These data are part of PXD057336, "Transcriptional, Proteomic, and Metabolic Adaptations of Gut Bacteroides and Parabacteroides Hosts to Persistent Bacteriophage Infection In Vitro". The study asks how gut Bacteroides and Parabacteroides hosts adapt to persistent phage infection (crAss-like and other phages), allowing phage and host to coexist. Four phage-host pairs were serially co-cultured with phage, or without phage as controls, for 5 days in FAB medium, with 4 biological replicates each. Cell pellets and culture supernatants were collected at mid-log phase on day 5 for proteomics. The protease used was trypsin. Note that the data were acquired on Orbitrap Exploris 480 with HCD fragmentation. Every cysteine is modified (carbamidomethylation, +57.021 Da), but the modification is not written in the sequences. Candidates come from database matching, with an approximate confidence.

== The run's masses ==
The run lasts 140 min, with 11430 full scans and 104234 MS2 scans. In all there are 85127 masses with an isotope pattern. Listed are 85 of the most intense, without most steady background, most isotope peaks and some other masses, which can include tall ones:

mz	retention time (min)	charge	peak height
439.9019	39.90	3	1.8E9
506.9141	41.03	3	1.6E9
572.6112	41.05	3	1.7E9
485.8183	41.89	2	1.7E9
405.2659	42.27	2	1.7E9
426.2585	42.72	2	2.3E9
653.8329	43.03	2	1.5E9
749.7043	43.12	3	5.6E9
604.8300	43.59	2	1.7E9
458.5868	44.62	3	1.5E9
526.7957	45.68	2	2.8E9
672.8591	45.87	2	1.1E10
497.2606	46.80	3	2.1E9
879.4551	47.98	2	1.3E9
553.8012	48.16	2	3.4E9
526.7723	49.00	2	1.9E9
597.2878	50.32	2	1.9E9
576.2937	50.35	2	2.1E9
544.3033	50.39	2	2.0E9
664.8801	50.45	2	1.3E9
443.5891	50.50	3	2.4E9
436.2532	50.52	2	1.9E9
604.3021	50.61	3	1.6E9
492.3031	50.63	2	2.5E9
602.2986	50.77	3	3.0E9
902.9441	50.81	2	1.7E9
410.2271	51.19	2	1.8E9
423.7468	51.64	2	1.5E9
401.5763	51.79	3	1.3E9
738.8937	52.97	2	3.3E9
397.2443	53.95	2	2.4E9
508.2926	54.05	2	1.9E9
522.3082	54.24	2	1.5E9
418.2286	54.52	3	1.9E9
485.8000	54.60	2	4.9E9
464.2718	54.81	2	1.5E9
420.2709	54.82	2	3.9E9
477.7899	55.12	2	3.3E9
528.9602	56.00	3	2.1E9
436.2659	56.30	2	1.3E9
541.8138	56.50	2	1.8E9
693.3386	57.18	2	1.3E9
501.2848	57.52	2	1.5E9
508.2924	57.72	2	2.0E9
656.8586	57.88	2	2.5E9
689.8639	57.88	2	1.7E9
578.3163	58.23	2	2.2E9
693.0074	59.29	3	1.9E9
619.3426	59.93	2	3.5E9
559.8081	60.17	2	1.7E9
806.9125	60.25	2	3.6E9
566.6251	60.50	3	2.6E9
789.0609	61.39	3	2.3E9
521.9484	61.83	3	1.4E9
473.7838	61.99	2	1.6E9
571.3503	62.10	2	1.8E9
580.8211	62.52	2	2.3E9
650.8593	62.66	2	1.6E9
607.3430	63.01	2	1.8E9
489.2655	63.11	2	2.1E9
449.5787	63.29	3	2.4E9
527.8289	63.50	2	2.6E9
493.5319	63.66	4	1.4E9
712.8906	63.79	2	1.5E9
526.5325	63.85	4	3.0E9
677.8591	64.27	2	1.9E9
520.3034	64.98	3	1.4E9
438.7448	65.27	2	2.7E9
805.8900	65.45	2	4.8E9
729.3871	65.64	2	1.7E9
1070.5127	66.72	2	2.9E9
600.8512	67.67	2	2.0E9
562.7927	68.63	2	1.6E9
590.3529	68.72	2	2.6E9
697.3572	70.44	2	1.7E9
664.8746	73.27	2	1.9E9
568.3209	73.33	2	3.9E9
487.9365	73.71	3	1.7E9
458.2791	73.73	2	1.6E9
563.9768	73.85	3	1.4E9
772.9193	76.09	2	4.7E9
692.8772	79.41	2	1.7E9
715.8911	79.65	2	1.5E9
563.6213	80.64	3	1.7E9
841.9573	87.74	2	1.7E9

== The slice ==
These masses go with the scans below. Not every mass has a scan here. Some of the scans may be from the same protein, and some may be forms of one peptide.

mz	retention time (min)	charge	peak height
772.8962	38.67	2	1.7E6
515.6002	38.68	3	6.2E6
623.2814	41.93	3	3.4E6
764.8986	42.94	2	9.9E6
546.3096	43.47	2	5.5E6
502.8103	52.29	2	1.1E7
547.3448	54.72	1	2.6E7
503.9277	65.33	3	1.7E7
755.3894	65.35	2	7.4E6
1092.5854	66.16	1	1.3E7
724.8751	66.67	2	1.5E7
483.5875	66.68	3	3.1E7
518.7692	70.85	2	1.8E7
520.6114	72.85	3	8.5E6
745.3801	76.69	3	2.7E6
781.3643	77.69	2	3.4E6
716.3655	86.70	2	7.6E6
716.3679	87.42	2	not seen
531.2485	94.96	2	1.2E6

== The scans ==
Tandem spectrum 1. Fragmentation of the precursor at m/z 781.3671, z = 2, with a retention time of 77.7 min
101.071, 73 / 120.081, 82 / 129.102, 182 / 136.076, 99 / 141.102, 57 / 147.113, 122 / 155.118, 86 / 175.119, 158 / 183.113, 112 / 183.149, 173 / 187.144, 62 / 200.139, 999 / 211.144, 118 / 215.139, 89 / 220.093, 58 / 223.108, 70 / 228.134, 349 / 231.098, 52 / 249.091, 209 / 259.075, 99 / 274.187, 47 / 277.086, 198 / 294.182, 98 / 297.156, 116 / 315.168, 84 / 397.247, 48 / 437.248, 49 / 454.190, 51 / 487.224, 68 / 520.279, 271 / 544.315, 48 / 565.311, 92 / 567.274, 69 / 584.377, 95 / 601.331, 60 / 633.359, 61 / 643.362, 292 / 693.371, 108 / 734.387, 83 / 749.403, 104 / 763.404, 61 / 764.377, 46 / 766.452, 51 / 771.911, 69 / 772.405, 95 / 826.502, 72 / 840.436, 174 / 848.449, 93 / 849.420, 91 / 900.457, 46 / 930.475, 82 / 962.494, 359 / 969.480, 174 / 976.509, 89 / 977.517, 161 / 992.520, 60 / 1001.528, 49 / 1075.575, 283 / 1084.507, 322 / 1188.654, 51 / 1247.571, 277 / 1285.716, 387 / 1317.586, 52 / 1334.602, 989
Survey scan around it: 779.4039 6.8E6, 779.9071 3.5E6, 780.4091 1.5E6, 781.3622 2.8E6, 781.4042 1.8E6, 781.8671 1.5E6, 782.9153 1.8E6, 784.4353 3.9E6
Interpreted peaks:
175.119  y1 +R
274.187  y2 +V
437.248  y3 +Y
565.311  y4 +Q
693.371  y5 +Q
840.436  y6 +F
969.480  y7 +E
1084.507  y8 +D
1247.571  y9 +Y
1334.602  y10 +S
228.134  b2 +NI
315.168  b3 +S
1317.586  y10-NH3
297.156  b3-H2O
200.139  a2
101.071  Imm-Q
120.081  Imm-F
136.076  Imm-Y
Possible sequences: {"NISYDEFQQYVR": 0.99}
Protein: ATP-dependent zinc metalloprotease FtsH (ftsH, A0A3E4KSY1, Bacteroides intestinalis)
Probable second peptide in the scan: M[Oxidation]EPIINSQLPEFK (2+, m/z 781.40): y1 147.113, b2 277.086, y2 294.182, b4 487.224, y4 520.279, y5 633.359, y7 848.449, y8 962.494, y9 1075.575, y11 1285.716

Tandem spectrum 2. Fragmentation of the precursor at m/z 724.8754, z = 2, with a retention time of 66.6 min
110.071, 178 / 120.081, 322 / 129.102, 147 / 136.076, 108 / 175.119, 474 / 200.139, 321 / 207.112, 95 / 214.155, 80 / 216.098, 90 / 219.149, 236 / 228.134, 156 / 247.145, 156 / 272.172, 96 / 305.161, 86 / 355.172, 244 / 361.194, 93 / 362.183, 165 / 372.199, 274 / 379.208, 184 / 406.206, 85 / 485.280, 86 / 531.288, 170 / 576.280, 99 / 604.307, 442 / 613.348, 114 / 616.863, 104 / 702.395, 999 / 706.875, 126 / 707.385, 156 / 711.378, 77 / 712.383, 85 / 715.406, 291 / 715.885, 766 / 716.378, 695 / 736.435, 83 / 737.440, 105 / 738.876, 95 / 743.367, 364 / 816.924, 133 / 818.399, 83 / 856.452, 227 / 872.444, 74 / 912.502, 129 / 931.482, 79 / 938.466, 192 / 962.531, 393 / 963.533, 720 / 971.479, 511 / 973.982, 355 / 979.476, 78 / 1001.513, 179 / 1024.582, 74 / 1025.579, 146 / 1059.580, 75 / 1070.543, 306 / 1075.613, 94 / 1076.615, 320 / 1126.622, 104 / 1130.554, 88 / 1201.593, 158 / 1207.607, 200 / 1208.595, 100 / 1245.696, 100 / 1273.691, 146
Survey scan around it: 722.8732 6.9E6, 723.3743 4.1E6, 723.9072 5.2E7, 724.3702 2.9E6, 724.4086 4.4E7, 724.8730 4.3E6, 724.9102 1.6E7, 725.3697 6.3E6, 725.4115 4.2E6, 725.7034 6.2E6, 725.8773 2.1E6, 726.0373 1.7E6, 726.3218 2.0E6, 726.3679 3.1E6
Interpreted peaks:
175.119  y1 +R
531.288  y4 +LNE
743.367  y6 +PD
856.452  y7 +L
971.479  y8 +D
1070.543  y9 +V
1207.607  y10 +H
604.307  y10 2+
379.208  b3 +QIH
361.194  b3-H2O
362.183  b3-NH3
576.280  b5-NH3
214.155  a2
110.071  Imm-H
Possible sequences: {"QIHVDLPDLNER": 0.99}
Protein: ATP-dependent zinc metalloprotease FtsH (ftsH, A0A3E4KSY1, Bacteroides intestinalis)
Probable second peptide in the scan: TNRIPESIITFR (2+, m/z 723.90): b2 216.098, b3 372.199, b4 485.280, b6 711.378, y6 736.435, y8 962.531, b9 1024.582, y9 1075.613

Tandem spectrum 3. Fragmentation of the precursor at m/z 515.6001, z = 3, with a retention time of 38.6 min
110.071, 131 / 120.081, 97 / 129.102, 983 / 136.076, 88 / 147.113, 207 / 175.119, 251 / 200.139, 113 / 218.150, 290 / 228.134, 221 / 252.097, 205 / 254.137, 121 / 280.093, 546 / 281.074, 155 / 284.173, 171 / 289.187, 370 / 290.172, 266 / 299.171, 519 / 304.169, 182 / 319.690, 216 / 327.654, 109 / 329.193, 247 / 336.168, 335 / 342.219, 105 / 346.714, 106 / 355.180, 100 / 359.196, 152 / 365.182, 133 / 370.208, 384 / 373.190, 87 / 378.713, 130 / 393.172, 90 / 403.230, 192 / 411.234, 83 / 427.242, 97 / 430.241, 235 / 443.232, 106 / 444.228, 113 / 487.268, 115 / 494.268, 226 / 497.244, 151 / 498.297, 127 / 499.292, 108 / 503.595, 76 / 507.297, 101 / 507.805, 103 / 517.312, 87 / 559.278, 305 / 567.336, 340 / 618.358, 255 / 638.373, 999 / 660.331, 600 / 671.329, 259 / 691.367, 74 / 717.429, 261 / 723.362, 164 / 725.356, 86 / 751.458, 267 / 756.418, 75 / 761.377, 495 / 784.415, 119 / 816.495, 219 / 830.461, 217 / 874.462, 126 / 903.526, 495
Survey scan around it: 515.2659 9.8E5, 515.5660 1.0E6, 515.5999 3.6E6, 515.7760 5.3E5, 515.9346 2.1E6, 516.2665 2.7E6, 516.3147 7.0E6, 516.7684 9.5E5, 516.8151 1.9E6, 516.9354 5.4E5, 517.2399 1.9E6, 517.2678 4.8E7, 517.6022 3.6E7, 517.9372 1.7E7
Interpreted peaks:
175.119  y1 +R
430.241  y4 +APS
559.278  y5 +E
660.331  y6 +T
761.377  y7 +T
874.462  y8 +I
723.362  y13 2+
427.242  b4
671.329  b6 +PM[Oxidation]
336.168  b6 2+
784.415  b7 +I
443.232  b8 2+ +T
691.367  y13-CH4SO 2+
254.137  b5-NH3 2+
327.654  b6-NH3 2+
129.102  a2
756.418  a7
494.268  parent-CH4SO 3+
Possible sequences: {"VGRNPM[Oxidation]ITTEAPSR": 0.99}
Protein: ATP-dependent zinc metalloprotease FtsH (ftsH, A0A3E4KSY1, Bacteroides intestinalis)

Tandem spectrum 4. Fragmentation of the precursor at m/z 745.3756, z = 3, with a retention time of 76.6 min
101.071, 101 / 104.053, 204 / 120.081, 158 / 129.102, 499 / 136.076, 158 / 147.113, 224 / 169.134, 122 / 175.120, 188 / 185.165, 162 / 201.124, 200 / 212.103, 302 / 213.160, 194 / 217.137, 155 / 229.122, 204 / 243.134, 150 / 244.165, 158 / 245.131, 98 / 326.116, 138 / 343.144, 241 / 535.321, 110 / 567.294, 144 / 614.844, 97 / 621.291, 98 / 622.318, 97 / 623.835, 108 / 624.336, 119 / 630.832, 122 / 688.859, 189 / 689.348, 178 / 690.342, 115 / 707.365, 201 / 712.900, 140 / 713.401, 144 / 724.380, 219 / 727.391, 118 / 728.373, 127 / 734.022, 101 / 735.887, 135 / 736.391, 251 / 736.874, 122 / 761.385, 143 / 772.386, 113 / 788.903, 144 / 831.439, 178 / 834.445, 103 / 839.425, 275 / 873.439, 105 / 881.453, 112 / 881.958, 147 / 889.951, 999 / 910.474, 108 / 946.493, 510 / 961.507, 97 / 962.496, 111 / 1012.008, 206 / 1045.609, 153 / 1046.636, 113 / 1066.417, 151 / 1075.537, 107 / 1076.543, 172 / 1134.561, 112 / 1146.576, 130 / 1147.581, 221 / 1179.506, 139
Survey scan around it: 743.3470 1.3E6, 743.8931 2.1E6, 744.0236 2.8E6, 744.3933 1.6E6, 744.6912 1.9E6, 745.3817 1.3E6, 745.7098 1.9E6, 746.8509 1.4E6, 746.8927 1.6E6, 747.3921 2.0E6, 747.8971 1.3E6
Interpreted peaks:
147.113  y1 +K
535.321  y4 +FLQ
707.365  y6 +GD
688.859  y12 2+
724.380  y13 2+ +A
788.903  y14 2+ +E
839.425  y15 2+ +T
889.951  y16 2+ +T
946.493  y17 2+ +I
1012.008  y18 2+ +M
212.103  b2 +NP
343.144  b3 +M
129.102  y1-H2O
690.342  y6-NH3
326.116  b3-NH3
201.124  int SL
217.137  int MI-CO
245.131  int MI
101.071  Imm-Q
104.053  Imm-M
120.081  Imm-F
Possible sequences: {"NPMITTEAPSRESLGDFLQK": 0.99}
Protein: ATP-dependent zinc metalloprotease FtsH (ftsH, A0A3E4KSY1, Bacteroides intestinalis)

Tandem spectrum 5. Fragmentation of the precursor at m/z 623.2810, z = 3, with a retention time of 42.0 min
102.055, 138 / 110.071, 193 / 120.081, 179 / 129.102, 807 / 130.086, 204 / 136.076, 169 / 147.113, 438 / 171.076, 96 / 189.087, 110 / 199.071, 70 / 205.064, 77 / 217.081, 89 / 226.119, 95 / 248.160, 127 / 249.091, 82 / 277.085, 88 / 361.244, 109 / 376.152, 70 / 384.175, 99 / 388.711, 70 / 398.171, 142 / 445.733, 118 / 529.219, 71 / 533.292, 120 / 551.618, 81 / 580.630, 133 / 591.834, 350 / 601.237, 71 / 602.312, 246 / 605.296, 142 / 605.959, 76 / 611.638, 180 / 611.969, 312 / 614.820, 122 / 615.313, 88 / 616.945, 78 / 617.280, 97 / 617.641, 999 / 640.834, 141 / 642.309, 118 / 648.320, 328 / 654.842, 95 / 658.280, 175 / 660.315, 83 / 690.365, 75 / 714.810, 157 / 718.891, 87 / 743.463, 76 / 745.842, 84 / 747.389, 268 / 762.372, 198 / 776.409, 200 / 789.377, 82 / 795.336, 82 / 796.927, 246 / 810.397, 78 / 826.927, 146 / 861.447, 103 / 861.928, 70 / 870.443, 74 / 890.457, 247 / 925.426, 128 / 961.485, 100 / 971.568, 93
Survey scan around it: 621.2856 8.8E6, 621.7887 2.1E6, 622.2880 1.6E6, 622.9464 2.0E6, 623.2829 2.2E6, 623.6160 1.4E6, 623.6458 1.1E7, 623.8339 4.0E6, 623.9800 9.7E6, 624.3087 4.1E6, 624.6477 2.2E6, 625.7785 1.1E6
Interpreted peaks:
147.113  y1 +K
810.397  y7
925.426  y8 +D
658.280  b5
795.336  b6 +H
398.171  b6 2+
529.219  b8 2+ +FD
714.810  b12 2+
129.102  y1-H2O
130.086  y1-NH3
102.055  a1
616.945  parent-H2O 3+
110.071  Imm-H
120.081  Imm-F
136.076  Imm-Y
617.280  parent-H2O 3+ isotope
Possible sequences: {"ERDEQHFDGSINYEK selected as M+1": 0.99}
Protein: ATP-dependent zinc metalloprotease FtsH (ftsH, A0A3E4KSY1, Bacteroides intestinalis)

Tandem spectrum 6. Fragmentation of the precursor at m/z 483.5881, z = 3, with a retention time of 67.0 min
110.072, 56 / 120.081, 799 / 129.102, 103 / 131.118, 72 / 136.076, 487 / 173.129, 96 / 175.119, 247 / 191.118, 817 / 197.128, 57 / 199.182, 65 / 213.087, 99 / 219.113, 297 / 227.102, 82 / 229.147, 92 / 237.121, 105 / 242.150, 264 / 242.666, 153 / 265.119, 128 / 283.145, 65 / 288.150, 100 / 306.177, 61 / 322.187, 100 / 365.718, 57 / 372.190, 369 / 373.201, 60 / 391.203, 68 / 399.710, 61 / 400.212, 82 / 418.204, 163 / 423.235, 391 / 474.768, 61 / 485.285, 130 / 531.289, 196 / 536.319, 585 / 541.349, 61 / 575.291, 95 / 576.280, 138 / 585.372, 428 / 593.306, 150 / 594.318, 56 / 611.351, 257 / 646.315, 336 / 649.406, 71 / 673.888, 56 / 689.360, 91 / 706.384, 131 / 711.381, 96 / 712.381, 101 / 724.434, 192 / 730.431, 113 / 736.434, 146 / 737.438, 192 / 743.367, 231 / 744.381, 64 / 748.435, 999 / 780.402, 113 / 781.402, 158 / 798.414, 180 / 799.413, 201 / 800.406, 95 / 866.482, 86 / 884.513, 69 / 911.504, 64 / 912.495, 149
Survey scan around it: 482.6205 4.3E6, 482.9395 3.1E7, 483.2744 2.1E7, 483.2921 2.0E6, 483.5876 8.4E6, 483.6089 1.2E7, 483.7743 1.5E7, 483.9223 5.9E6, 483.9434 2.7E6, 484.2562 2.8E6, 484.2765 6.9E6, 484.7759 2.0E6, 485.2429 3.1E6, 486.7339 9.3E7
The same neutral mass as scan 2, at another charge and at about the same time. Shared peaks include that scan's y1, y4 and y6.
Interpreted peaks:
175.119  y1 +R
418.204  y3 +NE
531.289  y4 +L
646.315  y5 +D
743.367  y6 +P
372.190  y6 2+
242.150  b2 +QI
593.306  b5 +HVD
706.384  b6 +L
575.291  b5-H2O
576.280  b5-NH3
288.150  b5-H2O 2+
689.360  b6-NH3
110.072  Imm-H
Possible sequences: {"QIHVDLPDLNER": 0.99}
Protein: ATP-dependent zinc metalloprotease FtsH (ftsH, A0A3E4KSY1, Bacteroides intestinalis)
Probable second peptide in the scan: TNRIPESIITFR (3+, m/z 482.94): y2 322.187, y3 423.235, b4 485.285, y4 536.319, y5 649.406, b6 711.381, y6 736.434, b7 798.414

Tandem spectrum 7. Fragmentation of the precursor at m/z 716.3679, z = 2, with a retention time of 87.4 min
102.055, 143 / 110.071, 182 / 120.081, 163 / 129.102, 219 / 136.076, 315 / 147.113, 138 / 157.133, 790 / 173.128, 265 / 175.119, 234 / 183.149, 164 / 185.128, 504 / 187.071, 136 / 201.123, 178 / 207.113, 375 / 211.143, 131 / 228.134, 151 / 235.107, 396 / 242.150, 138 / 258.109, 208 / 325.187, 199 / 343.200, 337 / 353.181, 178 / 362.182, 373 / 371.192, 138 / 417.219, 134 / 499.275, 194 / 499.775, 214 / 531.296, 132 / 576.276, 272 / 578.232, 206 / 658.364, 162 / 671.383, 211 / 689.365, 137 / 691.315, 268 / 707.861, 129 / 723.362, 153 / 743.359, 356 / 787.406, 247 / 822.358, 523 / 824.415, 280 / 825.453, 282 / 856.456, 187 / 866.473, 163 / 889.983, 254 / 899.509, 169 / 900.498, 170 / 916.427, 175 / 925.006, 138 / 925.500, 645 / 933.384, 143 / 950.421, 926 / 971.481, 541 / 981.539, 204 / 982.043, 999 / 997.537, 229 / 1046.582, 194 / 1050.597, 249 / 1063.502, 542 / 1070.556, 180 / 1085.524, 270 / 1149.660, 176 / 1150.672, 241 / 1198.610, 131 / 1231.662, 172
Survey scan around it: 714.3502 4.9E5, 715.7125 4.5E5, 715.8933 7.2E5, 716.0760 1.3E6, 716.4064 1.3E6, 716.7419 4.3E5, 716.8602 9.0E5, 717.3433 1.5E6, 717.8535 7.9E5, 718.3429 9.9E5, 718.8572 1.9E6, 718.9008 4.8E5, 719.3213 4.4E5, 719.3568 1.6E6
Compared with scan 2, this peptide measures about 17.02 Da lighter. Shared peaks include that scan's y1, y4, y6, y7, y8 and y9.
Interpreted peaks:
175.119  y1 +R
531.296  y4 +LNE
743.359  y6 +PD
856.456  y7 +L
971.481  y8 +D
1070.556  y9 +V
362.182  b3 +[Gln->pyro-Glu]-QIH
576.276  b5 +VD
689.365  b6 +L
207.113  b2-H2O
707.861  parent-NH3 2+
102.055  Imm-E
110.071  Imm-H
Possible sequences: {"[Gln->pyro-Glu]-QIHVDLPDLNER": 0.99}
Protein: ATP-dependent zinc metalloprotease FtsH (ftsH, A0A3E4KSY1, Bacteroides intestinalis)
Probable second peptide in the scan: AILAEIRPADVPLEQLNQR (3+, m/z 716.07): b2 185.128, y3 417.219, y5 658.364, y6 787.406, y7 900.498, b10 1050.597, b11 1149.660

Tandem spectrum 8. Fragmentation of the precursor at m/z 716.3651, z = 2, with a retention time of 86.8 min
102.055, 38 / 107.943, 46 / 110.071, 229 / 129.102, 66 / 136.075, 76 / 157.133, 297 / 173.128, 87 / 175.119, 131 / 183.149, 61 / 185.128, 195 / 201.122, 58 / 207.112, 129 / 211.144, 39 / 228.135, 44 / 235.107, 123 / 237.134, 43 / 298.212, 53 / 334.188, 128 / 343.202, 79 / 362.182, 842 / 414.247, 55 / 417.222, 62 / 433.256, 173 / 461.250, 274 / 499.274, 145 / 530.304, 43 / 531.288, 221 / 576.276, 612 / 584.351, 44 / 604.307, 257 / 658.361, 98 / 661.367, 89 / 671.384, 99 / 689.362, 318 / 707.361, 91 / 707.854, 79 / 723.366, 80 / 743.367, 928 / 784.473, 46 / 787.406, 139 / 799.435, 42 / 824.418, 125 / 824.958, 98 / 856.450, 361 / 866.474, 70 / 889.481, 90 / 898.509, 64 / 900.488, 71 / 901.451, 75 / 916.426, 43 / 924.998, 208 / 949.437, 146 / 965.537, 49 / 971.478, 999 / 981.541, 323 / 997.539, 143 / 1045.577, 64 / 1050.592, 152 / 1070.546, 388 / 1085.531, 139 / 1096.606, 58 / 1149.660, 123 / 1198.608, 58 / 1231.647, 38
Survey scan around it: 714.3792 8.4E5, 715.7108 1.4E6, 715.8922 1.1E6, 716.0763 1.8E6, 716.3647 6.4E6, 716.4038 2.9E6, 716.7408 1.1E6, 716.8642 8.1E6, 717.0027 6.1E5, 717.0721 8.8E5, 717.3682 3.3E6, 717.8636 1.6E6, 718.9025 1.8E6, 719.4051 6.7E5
Same precursor as scan 7. Shared peaks include that scan's b5, b6, y1, y4, y6, y7, y8 and y9.
Interpreted peaks:
175.119  y1 +R
531.288  y4 +LNE
743.367  y6 +PD
856.450  y7 +L
971.478  y8 +D
1070.546  y9 +V
604.307  y10 2+ +H
362.182  b3 +[Gln->pyro-Glu]-QIH
461.250  b4 +V
576.276  b5 +D
689.362  b6 +L
207.112  b2-H2O
334.188  a3
433.256  a4
661.367  a6
707.361  parent-H2O 2+
707.854  parent-NH3 2+
183.149  int LP-CO
211.144  int LP
228.135  int LN
237.134  int HV
102.055  Imm-E
110.071  Imm-H
Possible sequences: {"[Gln->pyro-Glu]-QIHVDLPDLNER": 0.99}
Protein: ATP-dependent zinc metalloprotease FtsH (ftsH, A0A3E4KSY1, Bacteroides intestinalis)
Probable second peptide in the scan: AILAEIRPADVPLEQLNQR (3+, m/z 716.07): b2 185.128, b3 298.212, y3 417.222, y4 530.304, y5 658.361, y6 787.406, y7 900.488, y8 997.539, b10 1050.592, y9 1096.606, b11 1149.660

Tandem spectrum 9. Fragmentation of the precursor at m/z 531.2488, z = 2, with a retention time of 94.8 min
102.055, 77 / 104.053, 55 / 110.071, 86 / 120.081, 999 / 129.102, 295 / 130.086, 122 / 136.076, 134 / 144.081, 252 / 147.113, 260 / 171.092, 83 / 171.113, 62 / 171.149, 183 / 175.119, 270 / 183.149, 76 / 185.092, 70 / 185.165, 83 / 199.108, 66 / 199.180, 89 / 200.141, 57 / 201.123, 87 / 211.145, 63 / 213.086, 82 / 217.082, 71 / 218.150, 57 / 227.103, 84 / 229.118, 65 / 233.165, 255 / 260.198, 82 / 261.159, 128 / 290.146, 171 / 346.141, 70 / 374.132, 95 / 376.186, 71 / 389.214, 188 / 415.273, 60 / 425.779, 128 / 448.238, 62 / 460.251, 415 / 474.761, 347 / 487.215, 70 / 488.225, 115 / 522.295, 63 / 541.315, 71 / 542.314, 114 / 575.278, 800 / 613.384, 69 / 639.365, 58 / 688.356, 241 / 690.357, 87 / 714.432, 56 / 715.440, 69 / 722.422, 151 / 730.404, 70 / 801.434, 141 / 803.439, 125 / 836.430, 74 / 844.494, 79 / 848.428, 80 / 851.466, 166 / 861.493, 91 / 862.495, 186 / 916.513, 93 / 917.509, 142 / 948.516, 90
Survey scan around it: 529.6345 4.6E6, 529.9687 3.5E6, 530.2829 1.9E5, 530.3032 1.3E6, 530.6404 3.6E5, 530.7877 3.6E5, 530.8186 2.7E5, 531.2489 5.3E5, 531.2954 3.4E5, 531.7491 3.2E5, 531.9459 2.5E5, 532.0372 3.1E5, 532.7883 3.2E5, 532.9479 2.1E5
Interpreted peaks:
175.119  y1 +R
290.146  y2 +D
389.214  y3 +V
460.251  y4 +A
575.278  y5 +D
688.356  y6 +L
374.132  b3 +[Gln->pyro-Glu]-QDF
487.215  b4 +L
346.141  a3
376.186  int DFL
120.081  Imm-F
Possible sequences: {"[Gln->pyro-Glu]-QDFLDAVDR": 0.99}
Protein: ATP-dependent zinc metalloprotease FtsH (ftsH, A0A3E4KSY1, Bacteroides intestinalis)

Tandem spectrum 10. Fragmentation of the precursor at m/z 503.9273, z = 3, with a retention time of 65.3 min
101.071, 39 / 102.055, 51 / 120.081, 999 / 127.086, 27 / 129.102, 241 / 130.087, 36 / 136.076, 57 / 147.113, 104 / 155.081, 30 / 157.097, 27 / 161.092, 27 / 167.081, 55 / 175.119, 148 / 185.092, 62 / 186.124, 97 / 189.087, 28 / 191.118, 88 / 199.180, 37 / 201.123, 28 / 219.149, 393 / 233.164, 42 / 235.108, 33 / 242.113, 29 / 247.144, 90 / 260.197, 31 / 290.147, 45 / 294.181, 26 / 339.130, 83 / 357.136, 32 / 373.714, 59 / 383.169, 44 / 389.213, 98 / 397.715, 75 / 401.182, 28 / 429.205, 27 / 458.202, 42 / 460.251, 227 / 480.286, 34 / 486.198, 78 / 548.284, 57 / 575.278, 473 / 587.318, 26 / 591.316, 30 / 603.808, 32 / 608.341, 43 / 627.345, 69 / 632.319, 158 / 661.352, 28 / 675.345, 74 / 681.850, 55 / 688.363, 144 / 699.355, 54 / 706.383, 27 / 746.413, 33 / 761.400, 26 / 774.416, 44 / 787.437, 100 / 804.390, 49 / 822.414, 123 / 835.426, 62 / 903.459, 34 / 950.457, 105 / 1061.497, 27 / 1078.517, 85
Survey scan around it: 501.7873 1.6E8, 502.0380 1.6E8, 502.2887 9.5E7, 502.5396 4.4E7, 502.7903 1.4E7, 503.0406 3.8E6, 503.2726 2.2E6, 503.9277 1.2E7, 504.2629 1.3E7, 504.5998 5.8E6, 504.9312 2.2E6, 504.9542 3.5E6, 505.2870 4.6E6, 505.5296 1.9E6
Relative to scan 9, the neutral mass is about 448.28 Da heavier. Shared peaks include that scan's y1, y2, y3, y4, y5 and y6. Shifted by that mass: scan 9's b3 to 822.414 (b7 here).
Interpreted peaks:
175.119  y1 +R
290.147  y2 +D
389.213  y3 +V
460.251  y4 +A
575.278  y5 +D
688.363  y6 +L
835.426  y7 +F
950.457  y8 +D
1078.517  y9 +Q
603.808  y10 2+ +K
632.319  y11 2+ +G
681.850  y12 2+ +V
247.144  b2 +FV
675.345  b6
822.414  b7 +F
1061.497  y9-NH3
219.149  a2
129.102  int VG-CO
157.097  int VG
186.124  int GK
429.205  int GKQD
101.071  Imm-Q
120.081  Imm-F
Possible sequences: {"FVGKQDFLDAVDR": 0.99}
Protein: ATP-dependent zinc metalloprotease FtsH (ftsH, A0A3E4KSY1, Bacteroides intestinalis)
Probable second peptide in the scan: LLRDEFEQSFVK (3+, m/z 504.27): y1 147.113, y5 608.341, b5 627.345, b6 774.416, b7 903.459

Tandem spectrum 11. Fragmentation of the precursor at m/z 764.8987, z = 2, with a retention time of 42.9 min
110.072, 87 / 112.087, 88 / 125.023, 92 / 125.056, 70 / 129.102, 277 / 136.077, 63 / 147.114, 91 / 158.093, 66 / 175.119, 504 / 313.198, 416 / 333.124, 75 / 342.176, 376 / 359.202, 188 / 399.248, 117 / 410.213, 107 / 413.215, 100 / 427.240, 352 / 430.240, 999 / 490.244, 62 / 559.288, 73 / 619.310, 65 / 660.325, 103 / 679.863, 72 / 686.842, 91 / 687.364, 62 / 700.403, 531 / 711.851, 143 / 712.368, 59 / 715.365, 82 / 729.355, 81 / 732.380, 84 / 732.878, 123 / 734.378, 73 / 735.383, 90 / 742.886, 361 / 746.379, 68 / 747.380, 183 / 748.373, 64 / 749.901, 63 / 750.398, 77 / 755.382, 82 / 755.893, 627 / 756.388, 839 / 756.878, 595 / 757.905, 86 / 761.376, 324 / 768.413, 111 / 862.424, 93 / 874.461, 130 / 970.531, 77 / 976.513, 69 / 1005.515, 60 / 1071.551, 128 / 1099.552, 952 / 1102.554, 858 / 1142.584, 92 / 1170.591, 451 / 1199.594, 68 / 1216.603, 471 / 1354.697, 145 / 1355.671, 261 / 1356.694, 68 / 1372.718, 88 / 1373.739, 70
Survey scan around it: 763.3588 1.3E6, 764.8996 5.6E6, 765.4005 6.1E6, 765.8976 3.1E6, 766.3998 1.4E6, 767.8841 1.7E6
Compared with scan 3, this peptide measures about 16.00 Da lighter. The peaks in common include that scan's b4, y1, y4, y5, y6, y7 and y8. Moved by the same mass, divided by the ion's charge: that scan's b7 to 768.413, y13 2+ to 715.365.
Interpreted peaks:
175.119  y1 +R
359.202  y3 +PS
430.240  y4 +A
559.288  y5 +E
660.325  y6 +T
761.376  y7 +T
874.461  y8 +I
1005.515  y9 +M
1102.554  y10 +P
1216.603  y11 +N
1372.718  y12 +R
686.842  y12 2+
715.365  y13 2+ +G
313.198  b3 +VGR
427.240  b4 +N
768.413  b7 +PMI
1099.552  b10 +TTE
1170.591  b11 +A
1354.697  b13 +PS
158.093  y1-NH3
342.176  y3-NH3
413.215  y4-NH3
1355.671  y12-NH3
410.213  b4-NH3
750.398  b7-H2O
129.102  a2
399.248  a4
755.893  parent-H2O 2+
756.388  parent-NH3 2+
112.087  Imm-R-NH3
Possible sequences: {"VGRNPMITTEAPSR": 0.99}
Protein: ATP-dependent zinc metalloprotease FtsH (ftsH, A0A3E4KSY1, Bacteroides intestinalis)

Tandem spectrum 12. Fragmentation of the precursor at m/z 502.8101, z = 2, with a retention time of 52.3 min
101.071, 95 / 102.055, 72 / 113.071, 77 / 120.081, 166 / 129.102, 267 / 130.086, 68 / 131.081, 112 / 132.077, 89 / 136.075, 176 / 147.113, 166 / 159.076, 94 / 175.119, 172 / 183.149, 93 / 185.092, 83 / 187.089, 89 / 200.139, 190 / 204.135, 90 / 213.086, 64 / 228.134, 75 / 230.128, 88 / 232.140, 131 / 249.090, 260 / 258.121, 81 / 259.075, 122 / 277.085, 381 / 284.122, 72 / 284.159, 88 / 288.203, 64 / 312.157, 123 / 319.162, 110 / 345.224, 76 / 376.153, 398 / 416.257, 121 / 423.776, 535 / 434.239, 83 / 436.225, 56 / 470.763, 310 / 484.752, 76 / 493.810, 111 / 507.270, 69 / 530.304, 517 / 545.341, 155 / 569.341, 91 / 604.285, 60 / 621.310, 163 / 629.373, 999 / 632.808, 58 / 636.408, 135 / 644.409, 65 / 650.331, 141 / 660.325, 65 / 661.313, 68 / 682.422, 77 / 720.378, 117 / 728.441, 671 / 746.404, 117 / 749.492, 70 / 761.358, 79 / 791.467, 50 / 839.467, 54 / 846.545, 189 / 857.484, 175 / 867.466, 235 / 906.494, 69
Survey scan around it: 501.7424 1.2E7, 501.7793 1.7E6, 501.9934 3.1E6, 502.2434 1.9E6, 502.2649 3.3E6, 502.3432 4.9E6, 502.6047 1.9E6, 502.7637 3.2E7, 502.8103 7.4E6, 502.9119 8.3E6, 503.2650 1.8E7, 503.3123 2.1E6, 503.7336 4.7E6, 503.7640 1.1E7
Interpreted peaks:
147.113  y1 +K
636.408  y5
749.492  y6 +I
846.545  y7 +P
423.776  y7 2+
159.076  b2 +GT
129.102  y1-H2O
130.086  y1-NH3
131.081  a2
228.134  a3
493.810  parent-H2O 2+
120.081  Imm-F
Possible sequences: {"GTPIKITFK": 0.98}
Protein: ATP-dependent zinc metalloprotease FtsH (ftsH, A0A3E4KSY1, Bacteroides intestinalis)
Probable second peptide in the scan: M[Oxidation]EVVNALGR (2+, m/z 502.76): y1 175.119, y2 232.140, b2 277.085, y3 345.224, b3 376.153, y5 530.304, y6 629.373, y7 728.441, y8 857.484

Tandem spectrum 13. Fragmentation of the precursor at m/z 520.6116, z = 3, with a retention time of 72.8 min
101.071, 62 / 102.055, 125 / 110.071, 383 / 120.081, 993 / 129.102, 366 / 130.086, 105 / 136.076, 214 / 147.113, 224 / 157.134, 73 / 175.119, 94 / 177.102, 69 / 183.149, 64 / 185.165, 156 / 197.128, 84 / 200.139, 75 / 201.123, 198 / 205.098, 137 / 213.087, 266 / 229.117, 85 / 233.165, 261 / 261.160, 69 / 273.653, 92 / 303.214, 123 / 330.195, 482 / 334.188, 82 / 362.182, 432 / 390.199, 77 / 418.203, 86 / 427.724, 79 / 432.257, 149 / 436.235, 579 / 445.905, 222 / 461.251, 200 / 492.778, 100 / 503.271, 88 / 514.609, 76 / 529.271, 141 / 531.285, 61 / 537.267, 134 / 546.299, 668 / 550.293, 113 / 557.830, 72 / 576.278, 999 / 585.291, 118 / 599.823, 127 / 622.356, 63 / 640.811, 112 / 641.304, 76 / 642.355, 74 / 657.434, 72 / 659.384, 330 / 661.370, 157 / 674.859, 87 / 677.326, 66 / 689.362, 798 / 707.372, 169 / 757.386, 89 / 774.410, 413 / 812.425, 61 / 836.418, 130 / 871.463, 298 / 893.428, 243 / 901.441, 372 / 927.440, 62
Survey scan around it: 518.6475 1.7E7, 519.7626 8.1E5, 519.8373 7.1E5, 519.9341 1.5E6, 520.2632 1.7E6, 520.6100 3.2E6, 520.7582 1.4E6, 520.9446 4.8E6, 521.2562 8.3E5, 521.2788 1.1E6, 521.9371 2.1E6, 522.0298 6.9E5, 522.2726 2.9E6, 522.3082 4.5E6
Relative to scan 7, the neutral mass is about 128.09 Da heavier. Shared peaks include that scan's b3, b5 and b6. Shifted by that mass: that scan's y1 to 303.214 (y2 here), y4 to 659.384 (y5 here), y6 to 871.463 (y7 here).
Interpreted peaks:
147.113  y1 +K
303.214  y2 +R
432.257  y3 +E
546.299  y4 +N
273.653  y4 2+
659.384  y5 +L
330.195  y5 2+
774.410  y6 +D
871.463  y7 +P
436.235  y7 2+
492.778  y8 2+ +L
550.293  y9 2+ +D
599.823  y10 2+ +V
445.905  y11 3+ +H
362.182  b3 +[Gln->pyro-Glu]-QIH
461.251  b4 +V
576.278  b5 +D
689.362  b6 +L
901.441  b8 +PD
129.102  y1-H2O
130.086  y1-NH3
529.271  y4-NH3
642.355  y5-NH3
757.386  y6-NH3
427.724  y7-NH3 2+
197.128  a2
334.188  a3
661.370  a6
514.609  parent-H2O 3+
201.123  int DL-CO
213.087  int PD
229.117  int DL
101.071  Imm-Q
102.055  Imm-E
110.071  Imm-H
Possible sequences: {"[Gln->pyro-Glu]-QIHVDLPDLNERK": 0.99}
Protein: ATP-dependent zinc metalloprotease FtsH (ftsH, A0A3E4KSY1, Bacteroides intestinalis)

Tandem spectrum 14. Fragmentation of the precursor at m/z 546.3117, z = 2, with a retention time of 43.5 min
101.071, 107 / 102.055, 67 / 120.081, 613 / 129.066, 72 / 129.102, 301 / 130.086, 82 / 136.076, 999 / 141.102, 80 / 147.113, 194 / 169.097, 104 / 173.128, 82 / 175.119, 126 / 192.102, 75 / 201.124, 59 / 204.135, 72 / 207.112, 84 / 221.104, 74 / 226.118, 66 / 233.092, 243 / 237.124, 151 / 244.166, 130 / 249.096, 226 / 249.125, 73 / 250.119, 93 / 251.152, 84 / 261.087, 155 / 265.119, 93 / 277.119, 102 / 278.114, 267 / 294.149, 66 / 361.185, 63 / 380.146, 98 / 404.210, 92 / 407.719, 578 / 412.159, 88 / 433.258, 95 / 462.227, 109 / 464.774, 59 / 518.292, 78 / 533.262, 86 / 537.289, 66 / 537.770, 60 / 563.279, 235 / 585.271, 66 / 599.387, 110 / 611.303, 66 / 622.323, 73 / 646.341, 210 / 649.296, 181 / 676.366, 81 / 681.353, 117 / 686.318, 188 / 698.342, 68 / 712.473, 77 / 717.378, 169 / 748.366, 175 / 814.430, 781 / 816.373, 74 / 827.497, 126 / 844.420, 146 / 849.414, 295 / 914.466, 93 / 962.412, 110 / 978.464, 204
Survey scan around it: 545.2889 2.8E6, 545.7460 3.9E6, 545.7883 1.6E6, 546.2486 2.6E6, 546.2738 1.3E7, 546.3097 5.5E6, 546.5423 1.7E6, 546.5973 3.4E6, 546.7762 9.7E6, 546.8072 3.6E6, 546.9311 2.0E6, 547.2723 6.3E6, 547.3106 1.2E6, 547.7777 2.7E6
Interpreted peaks:
147.113  y1 +K
244.166  y2 +P
599.387  y6
712.473  y7 +L
827.497  y8 +D
464.774  y9 2+ +T
265.119  b2 +YT
380.146  b3 +D
129.102  y1-H2O
130.086  y1-NH3
237.124  a2
136.076  Imm-Y
Possible sequences: {"YTDLGGKIPK": 0.80, "none of these": 0.20}
Protein: ATP-dependent zinc metalloprotease FtsH (ftsH, A0A3E4KSY1, Bacteroides intestinalis), if the peptide is right

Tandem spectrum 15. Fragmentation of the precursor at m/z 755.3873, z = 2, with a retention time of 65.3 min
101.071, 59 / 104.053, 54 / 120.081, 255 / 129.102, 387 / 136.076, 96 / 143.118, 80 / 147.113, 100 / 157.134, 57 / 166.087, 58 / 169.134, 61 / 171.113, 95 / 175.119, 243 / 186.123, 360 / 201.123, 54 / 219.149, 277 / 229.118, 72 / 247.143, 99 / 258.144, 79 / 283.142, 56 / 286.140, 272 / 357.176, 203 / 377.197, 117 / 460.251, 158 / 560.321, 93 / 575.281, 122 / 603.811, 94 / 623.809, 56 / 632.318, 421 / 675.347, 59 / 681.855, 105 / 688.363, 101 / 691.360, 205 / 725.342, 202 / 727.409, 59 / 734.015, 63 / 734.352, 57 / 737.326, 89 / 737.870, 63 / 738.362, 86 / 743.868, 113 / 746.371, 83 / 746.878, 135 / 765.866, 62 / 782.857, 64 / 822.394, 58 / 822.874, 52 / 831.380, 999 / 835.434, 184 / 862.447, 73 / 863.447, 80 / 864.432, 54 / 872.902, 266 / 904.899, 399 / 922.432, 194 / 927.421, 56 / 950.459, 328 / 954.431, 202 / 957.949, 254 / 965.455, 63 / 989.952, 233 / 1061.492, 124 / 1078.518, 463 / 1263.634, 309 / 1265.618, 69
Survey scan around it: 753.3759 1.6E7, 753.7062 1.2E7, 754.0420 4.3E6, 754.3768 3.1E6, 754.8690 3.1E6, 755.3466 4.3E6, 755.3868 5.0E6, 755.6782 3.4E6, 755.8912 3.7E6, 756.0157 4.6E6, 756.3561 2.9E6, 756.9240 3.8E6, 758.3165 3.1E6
Same neutral mass as scan 10, at another charge and at about the same time. Shared peaks include scan 10's y5, y6, y7, y8, y9, y10 2+, y11 2+ and y12 2+.
Interpreted peaks:
175.119  y1 +R
460.251  y4 +AVD
575.281  y5 +D
688.363  y6 +L
835.434  y7 +F
950.459  y8 +D
1078.518  y9 +Q
603.811  y10 2+ +K
1263.634  y11 +G
632.318  y11 2+
681.855  y12 2+ +V
247.143  b2 +FV
560.321  b5 +GKQ
675.347  b6 +D
1061.492  y9-NH3
623.809  y11-NH3 2+
219.149  a2
746.878  parent-NH3 2+
101.071  Imm-Q
120.081  Imm-F
Possible sequences: {"FVGKQDFLDAVDR": 0.99}
Protein: ATP-dependent zinc metalloprotease FtsH (ftsH, A0A3E4KSY1, Bacteroides intestinalis)
Probable second peptide in the scan: DGIAVM[Oxidation]PDADRGAELTGSDMAR (3+, m/z 755.35): b3 286.140, b4 357.176, y3 377.197, y7 737.326

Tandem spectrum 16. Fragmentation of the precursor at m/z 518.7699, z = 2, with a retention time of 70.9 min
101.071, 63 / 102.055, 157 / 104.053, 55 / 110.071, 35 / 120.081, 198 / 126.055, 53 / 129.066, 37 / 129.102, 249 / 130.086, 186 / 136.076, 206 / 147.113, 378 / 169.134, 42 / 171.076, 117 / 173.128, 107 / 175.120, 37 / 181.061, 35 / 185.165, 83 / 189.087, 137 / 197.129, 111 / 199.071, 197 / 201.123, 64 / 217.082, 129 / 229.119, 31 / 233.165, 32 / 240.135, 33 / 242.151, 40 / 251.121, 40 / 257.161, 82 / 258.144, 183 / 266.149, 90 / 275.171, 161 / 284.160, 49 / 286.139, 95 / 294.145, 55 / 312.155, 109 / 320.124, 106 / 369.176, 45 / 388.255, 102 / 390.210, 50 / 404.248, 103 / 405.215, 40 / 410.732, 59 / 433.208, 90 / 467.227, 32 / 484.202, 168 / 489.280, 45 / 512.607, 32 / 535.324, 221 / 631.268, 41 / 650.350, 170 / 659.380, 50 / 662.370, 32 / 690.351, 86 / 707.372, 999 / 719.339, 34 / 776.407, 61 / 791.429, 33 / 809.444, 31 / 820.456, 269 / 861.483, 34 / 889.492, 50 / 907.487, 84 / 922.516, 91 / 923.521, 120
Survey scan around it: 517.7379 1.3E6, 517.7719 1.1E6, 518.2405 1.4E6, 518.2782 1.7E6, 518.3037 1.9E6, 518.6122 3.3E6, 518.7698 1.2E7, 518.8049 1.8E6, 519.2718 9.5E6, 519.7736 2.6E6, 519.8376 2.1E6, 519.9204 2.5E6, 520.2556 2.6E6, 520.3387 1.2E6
Relative to scan 4, the neutral mass is about 1197.58 Da lighter. Recurring here: that scan's y1, y4 and y6.
Interpreted peaks:
147.113  y1 +K
275.171  y2 +Q
388.255  y3 +L
535.324  y4 +F
650.350  y5 +D
707.372  y6 +G
820.456  y7 +L
410.732  y7 2+
907.487  y8 +S
217.082  b2 +ES
129.102  y1-H2O
130.086  y1-NH3
257.161  y2-H2O
258.144  y2-NH3
690.351  y6-NH3
199.071  b2-H2O
312.155  b3-H2O
369.176  b4-H2O
484.202  b5-H2O
631.268  b6-H2O
102.055  a1
189.087  a2
173.128  int SL-CO
201.123  int SL
242.151  int LQ
286.139  int LGD
320.124  int GDF
433.208  int LGDF
101.071  Imm-Q
120.081  Imm-F
Possible sequences: {"ESLGDFLQK": 0.99}
Protein: ATP-dependent zinc metalloprotease FtsH (ftsH, A0A3E4KSY1, Bacteroides intestinalis)

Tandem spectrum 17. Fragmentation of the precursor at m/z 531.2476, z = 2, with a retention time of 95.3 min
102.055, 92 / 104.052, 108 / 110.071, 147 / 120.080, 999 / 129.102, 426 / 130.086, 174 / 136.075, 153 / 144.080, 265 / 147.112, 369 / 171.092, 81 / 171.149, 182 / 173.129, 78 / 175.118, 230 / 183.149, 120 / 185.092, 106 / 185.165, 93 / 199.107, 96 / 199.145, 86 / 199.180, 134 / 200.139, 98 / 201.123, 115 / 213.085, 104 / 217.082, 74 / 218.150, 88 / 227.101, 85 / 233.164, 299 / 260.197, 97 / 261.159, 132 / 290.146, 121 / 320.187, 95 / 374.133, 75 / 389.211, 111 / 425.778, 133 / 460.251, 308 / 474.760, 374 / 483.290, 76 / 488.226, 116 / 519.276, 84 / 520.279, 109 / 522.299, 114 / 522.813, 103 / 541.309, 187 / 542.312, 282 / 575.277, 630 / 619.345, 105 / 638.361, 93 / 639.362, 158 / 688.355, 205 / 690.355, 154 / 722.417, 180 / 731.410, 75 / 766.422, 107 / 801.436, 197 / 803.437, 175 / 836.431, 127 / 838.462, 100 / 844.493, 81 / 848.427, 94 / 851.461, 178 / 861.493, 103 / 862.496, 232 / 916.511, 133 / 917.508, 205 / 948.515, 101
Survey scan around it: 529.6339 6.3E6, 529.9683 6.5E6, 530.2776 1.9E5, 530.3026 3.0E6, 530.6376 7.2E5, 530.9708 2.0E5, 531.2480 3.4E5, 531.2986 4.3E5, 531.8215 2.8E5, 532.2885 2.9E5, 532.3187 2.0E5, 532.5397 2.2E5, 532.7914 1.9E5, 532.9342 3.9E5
The same precursor as scan 9 and at about the same time. Recurring here: that scan's b3, y1, y2, y3, y4, y5 and y6.
Interpreted peaks:
175.118  y1 +R
290.146  y2 +D
389.211  y3 +V
460.251  y4 +A
575.277  y5 +D
688.355  y6 +L
374.133  b3 +[Gln->pyro-Glu]-QDF
120.080  Imm-F
Possible sequences: {"[Gln->pyro-Glu]-QDFLDAVDR": 0.99}
Protein: ATP-dependent zinc metalloprotease FtsH (ftsH, A0A3E4KSY1, Bacteroides intestinalis)

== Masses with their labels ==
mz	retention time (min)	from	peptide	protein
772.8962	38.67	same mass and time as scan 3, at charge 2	VGRNPM[Oxidation]ITTEAPSR	ftsH
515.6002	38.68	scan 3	VGRNPM[Oxidation]ITTEAPSR	ftsH
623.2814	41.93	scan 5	ERDEQHFDGSINYEK selected as M+1	ftsH
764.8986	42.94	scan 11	VGRNPMITTEAPSR	ftsH
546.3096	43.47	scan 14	YTDLGGKIPK (uncertain)	ftsH, if the peptide is right
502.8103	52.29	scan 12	GTPIKITFK	ftsH
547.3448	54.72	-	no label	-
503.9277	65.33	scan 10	FVGKQDFLDAVDR	ftsH
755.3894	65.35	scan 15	FVGKQDFLDAVDR	ftsH
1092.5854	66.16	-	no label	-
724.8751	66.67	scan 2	QIHVDLPDLNER	ftsH
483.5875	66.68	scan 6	QIHVDLPDLNER	ftsH
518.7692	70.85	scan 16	ESLGDFLQK	ftsH
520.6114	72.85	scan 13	[Gln->pyro-Glu]-QIHVDLPDLNERK	ftsH
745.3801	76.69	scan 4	NPMITTEAPSRESLGDFLQK	ftsH
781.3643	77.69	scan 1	NISYDEFQQYVR	ftsH
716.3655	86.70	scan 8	[Gln->pyro-Glu]-QIHVDLPDLNER	ftsH
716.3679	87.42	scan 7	[Gln->pyro-Glu]-QIHVDLPDLNER	ftsH
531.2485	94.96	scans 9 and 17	[Gln->pyro-Glu]-QDFLDAVDR	ftsH

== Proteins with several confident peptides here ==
- Scans 1, 2, 3, 4, 5, 6, 7, 8, 9, 10, 11, 12, 13, 15, 16 and 17: 10 peptides of ATP-dependent zinc metalloprotease FtsH (ftsH, A0A3E4KSY1, Bacteroides intestinalis). These scans cover residues 47-58, 93-130, 184-192, 357-369 and 420-432 of its 699 residues. Scan 14 may belong here too.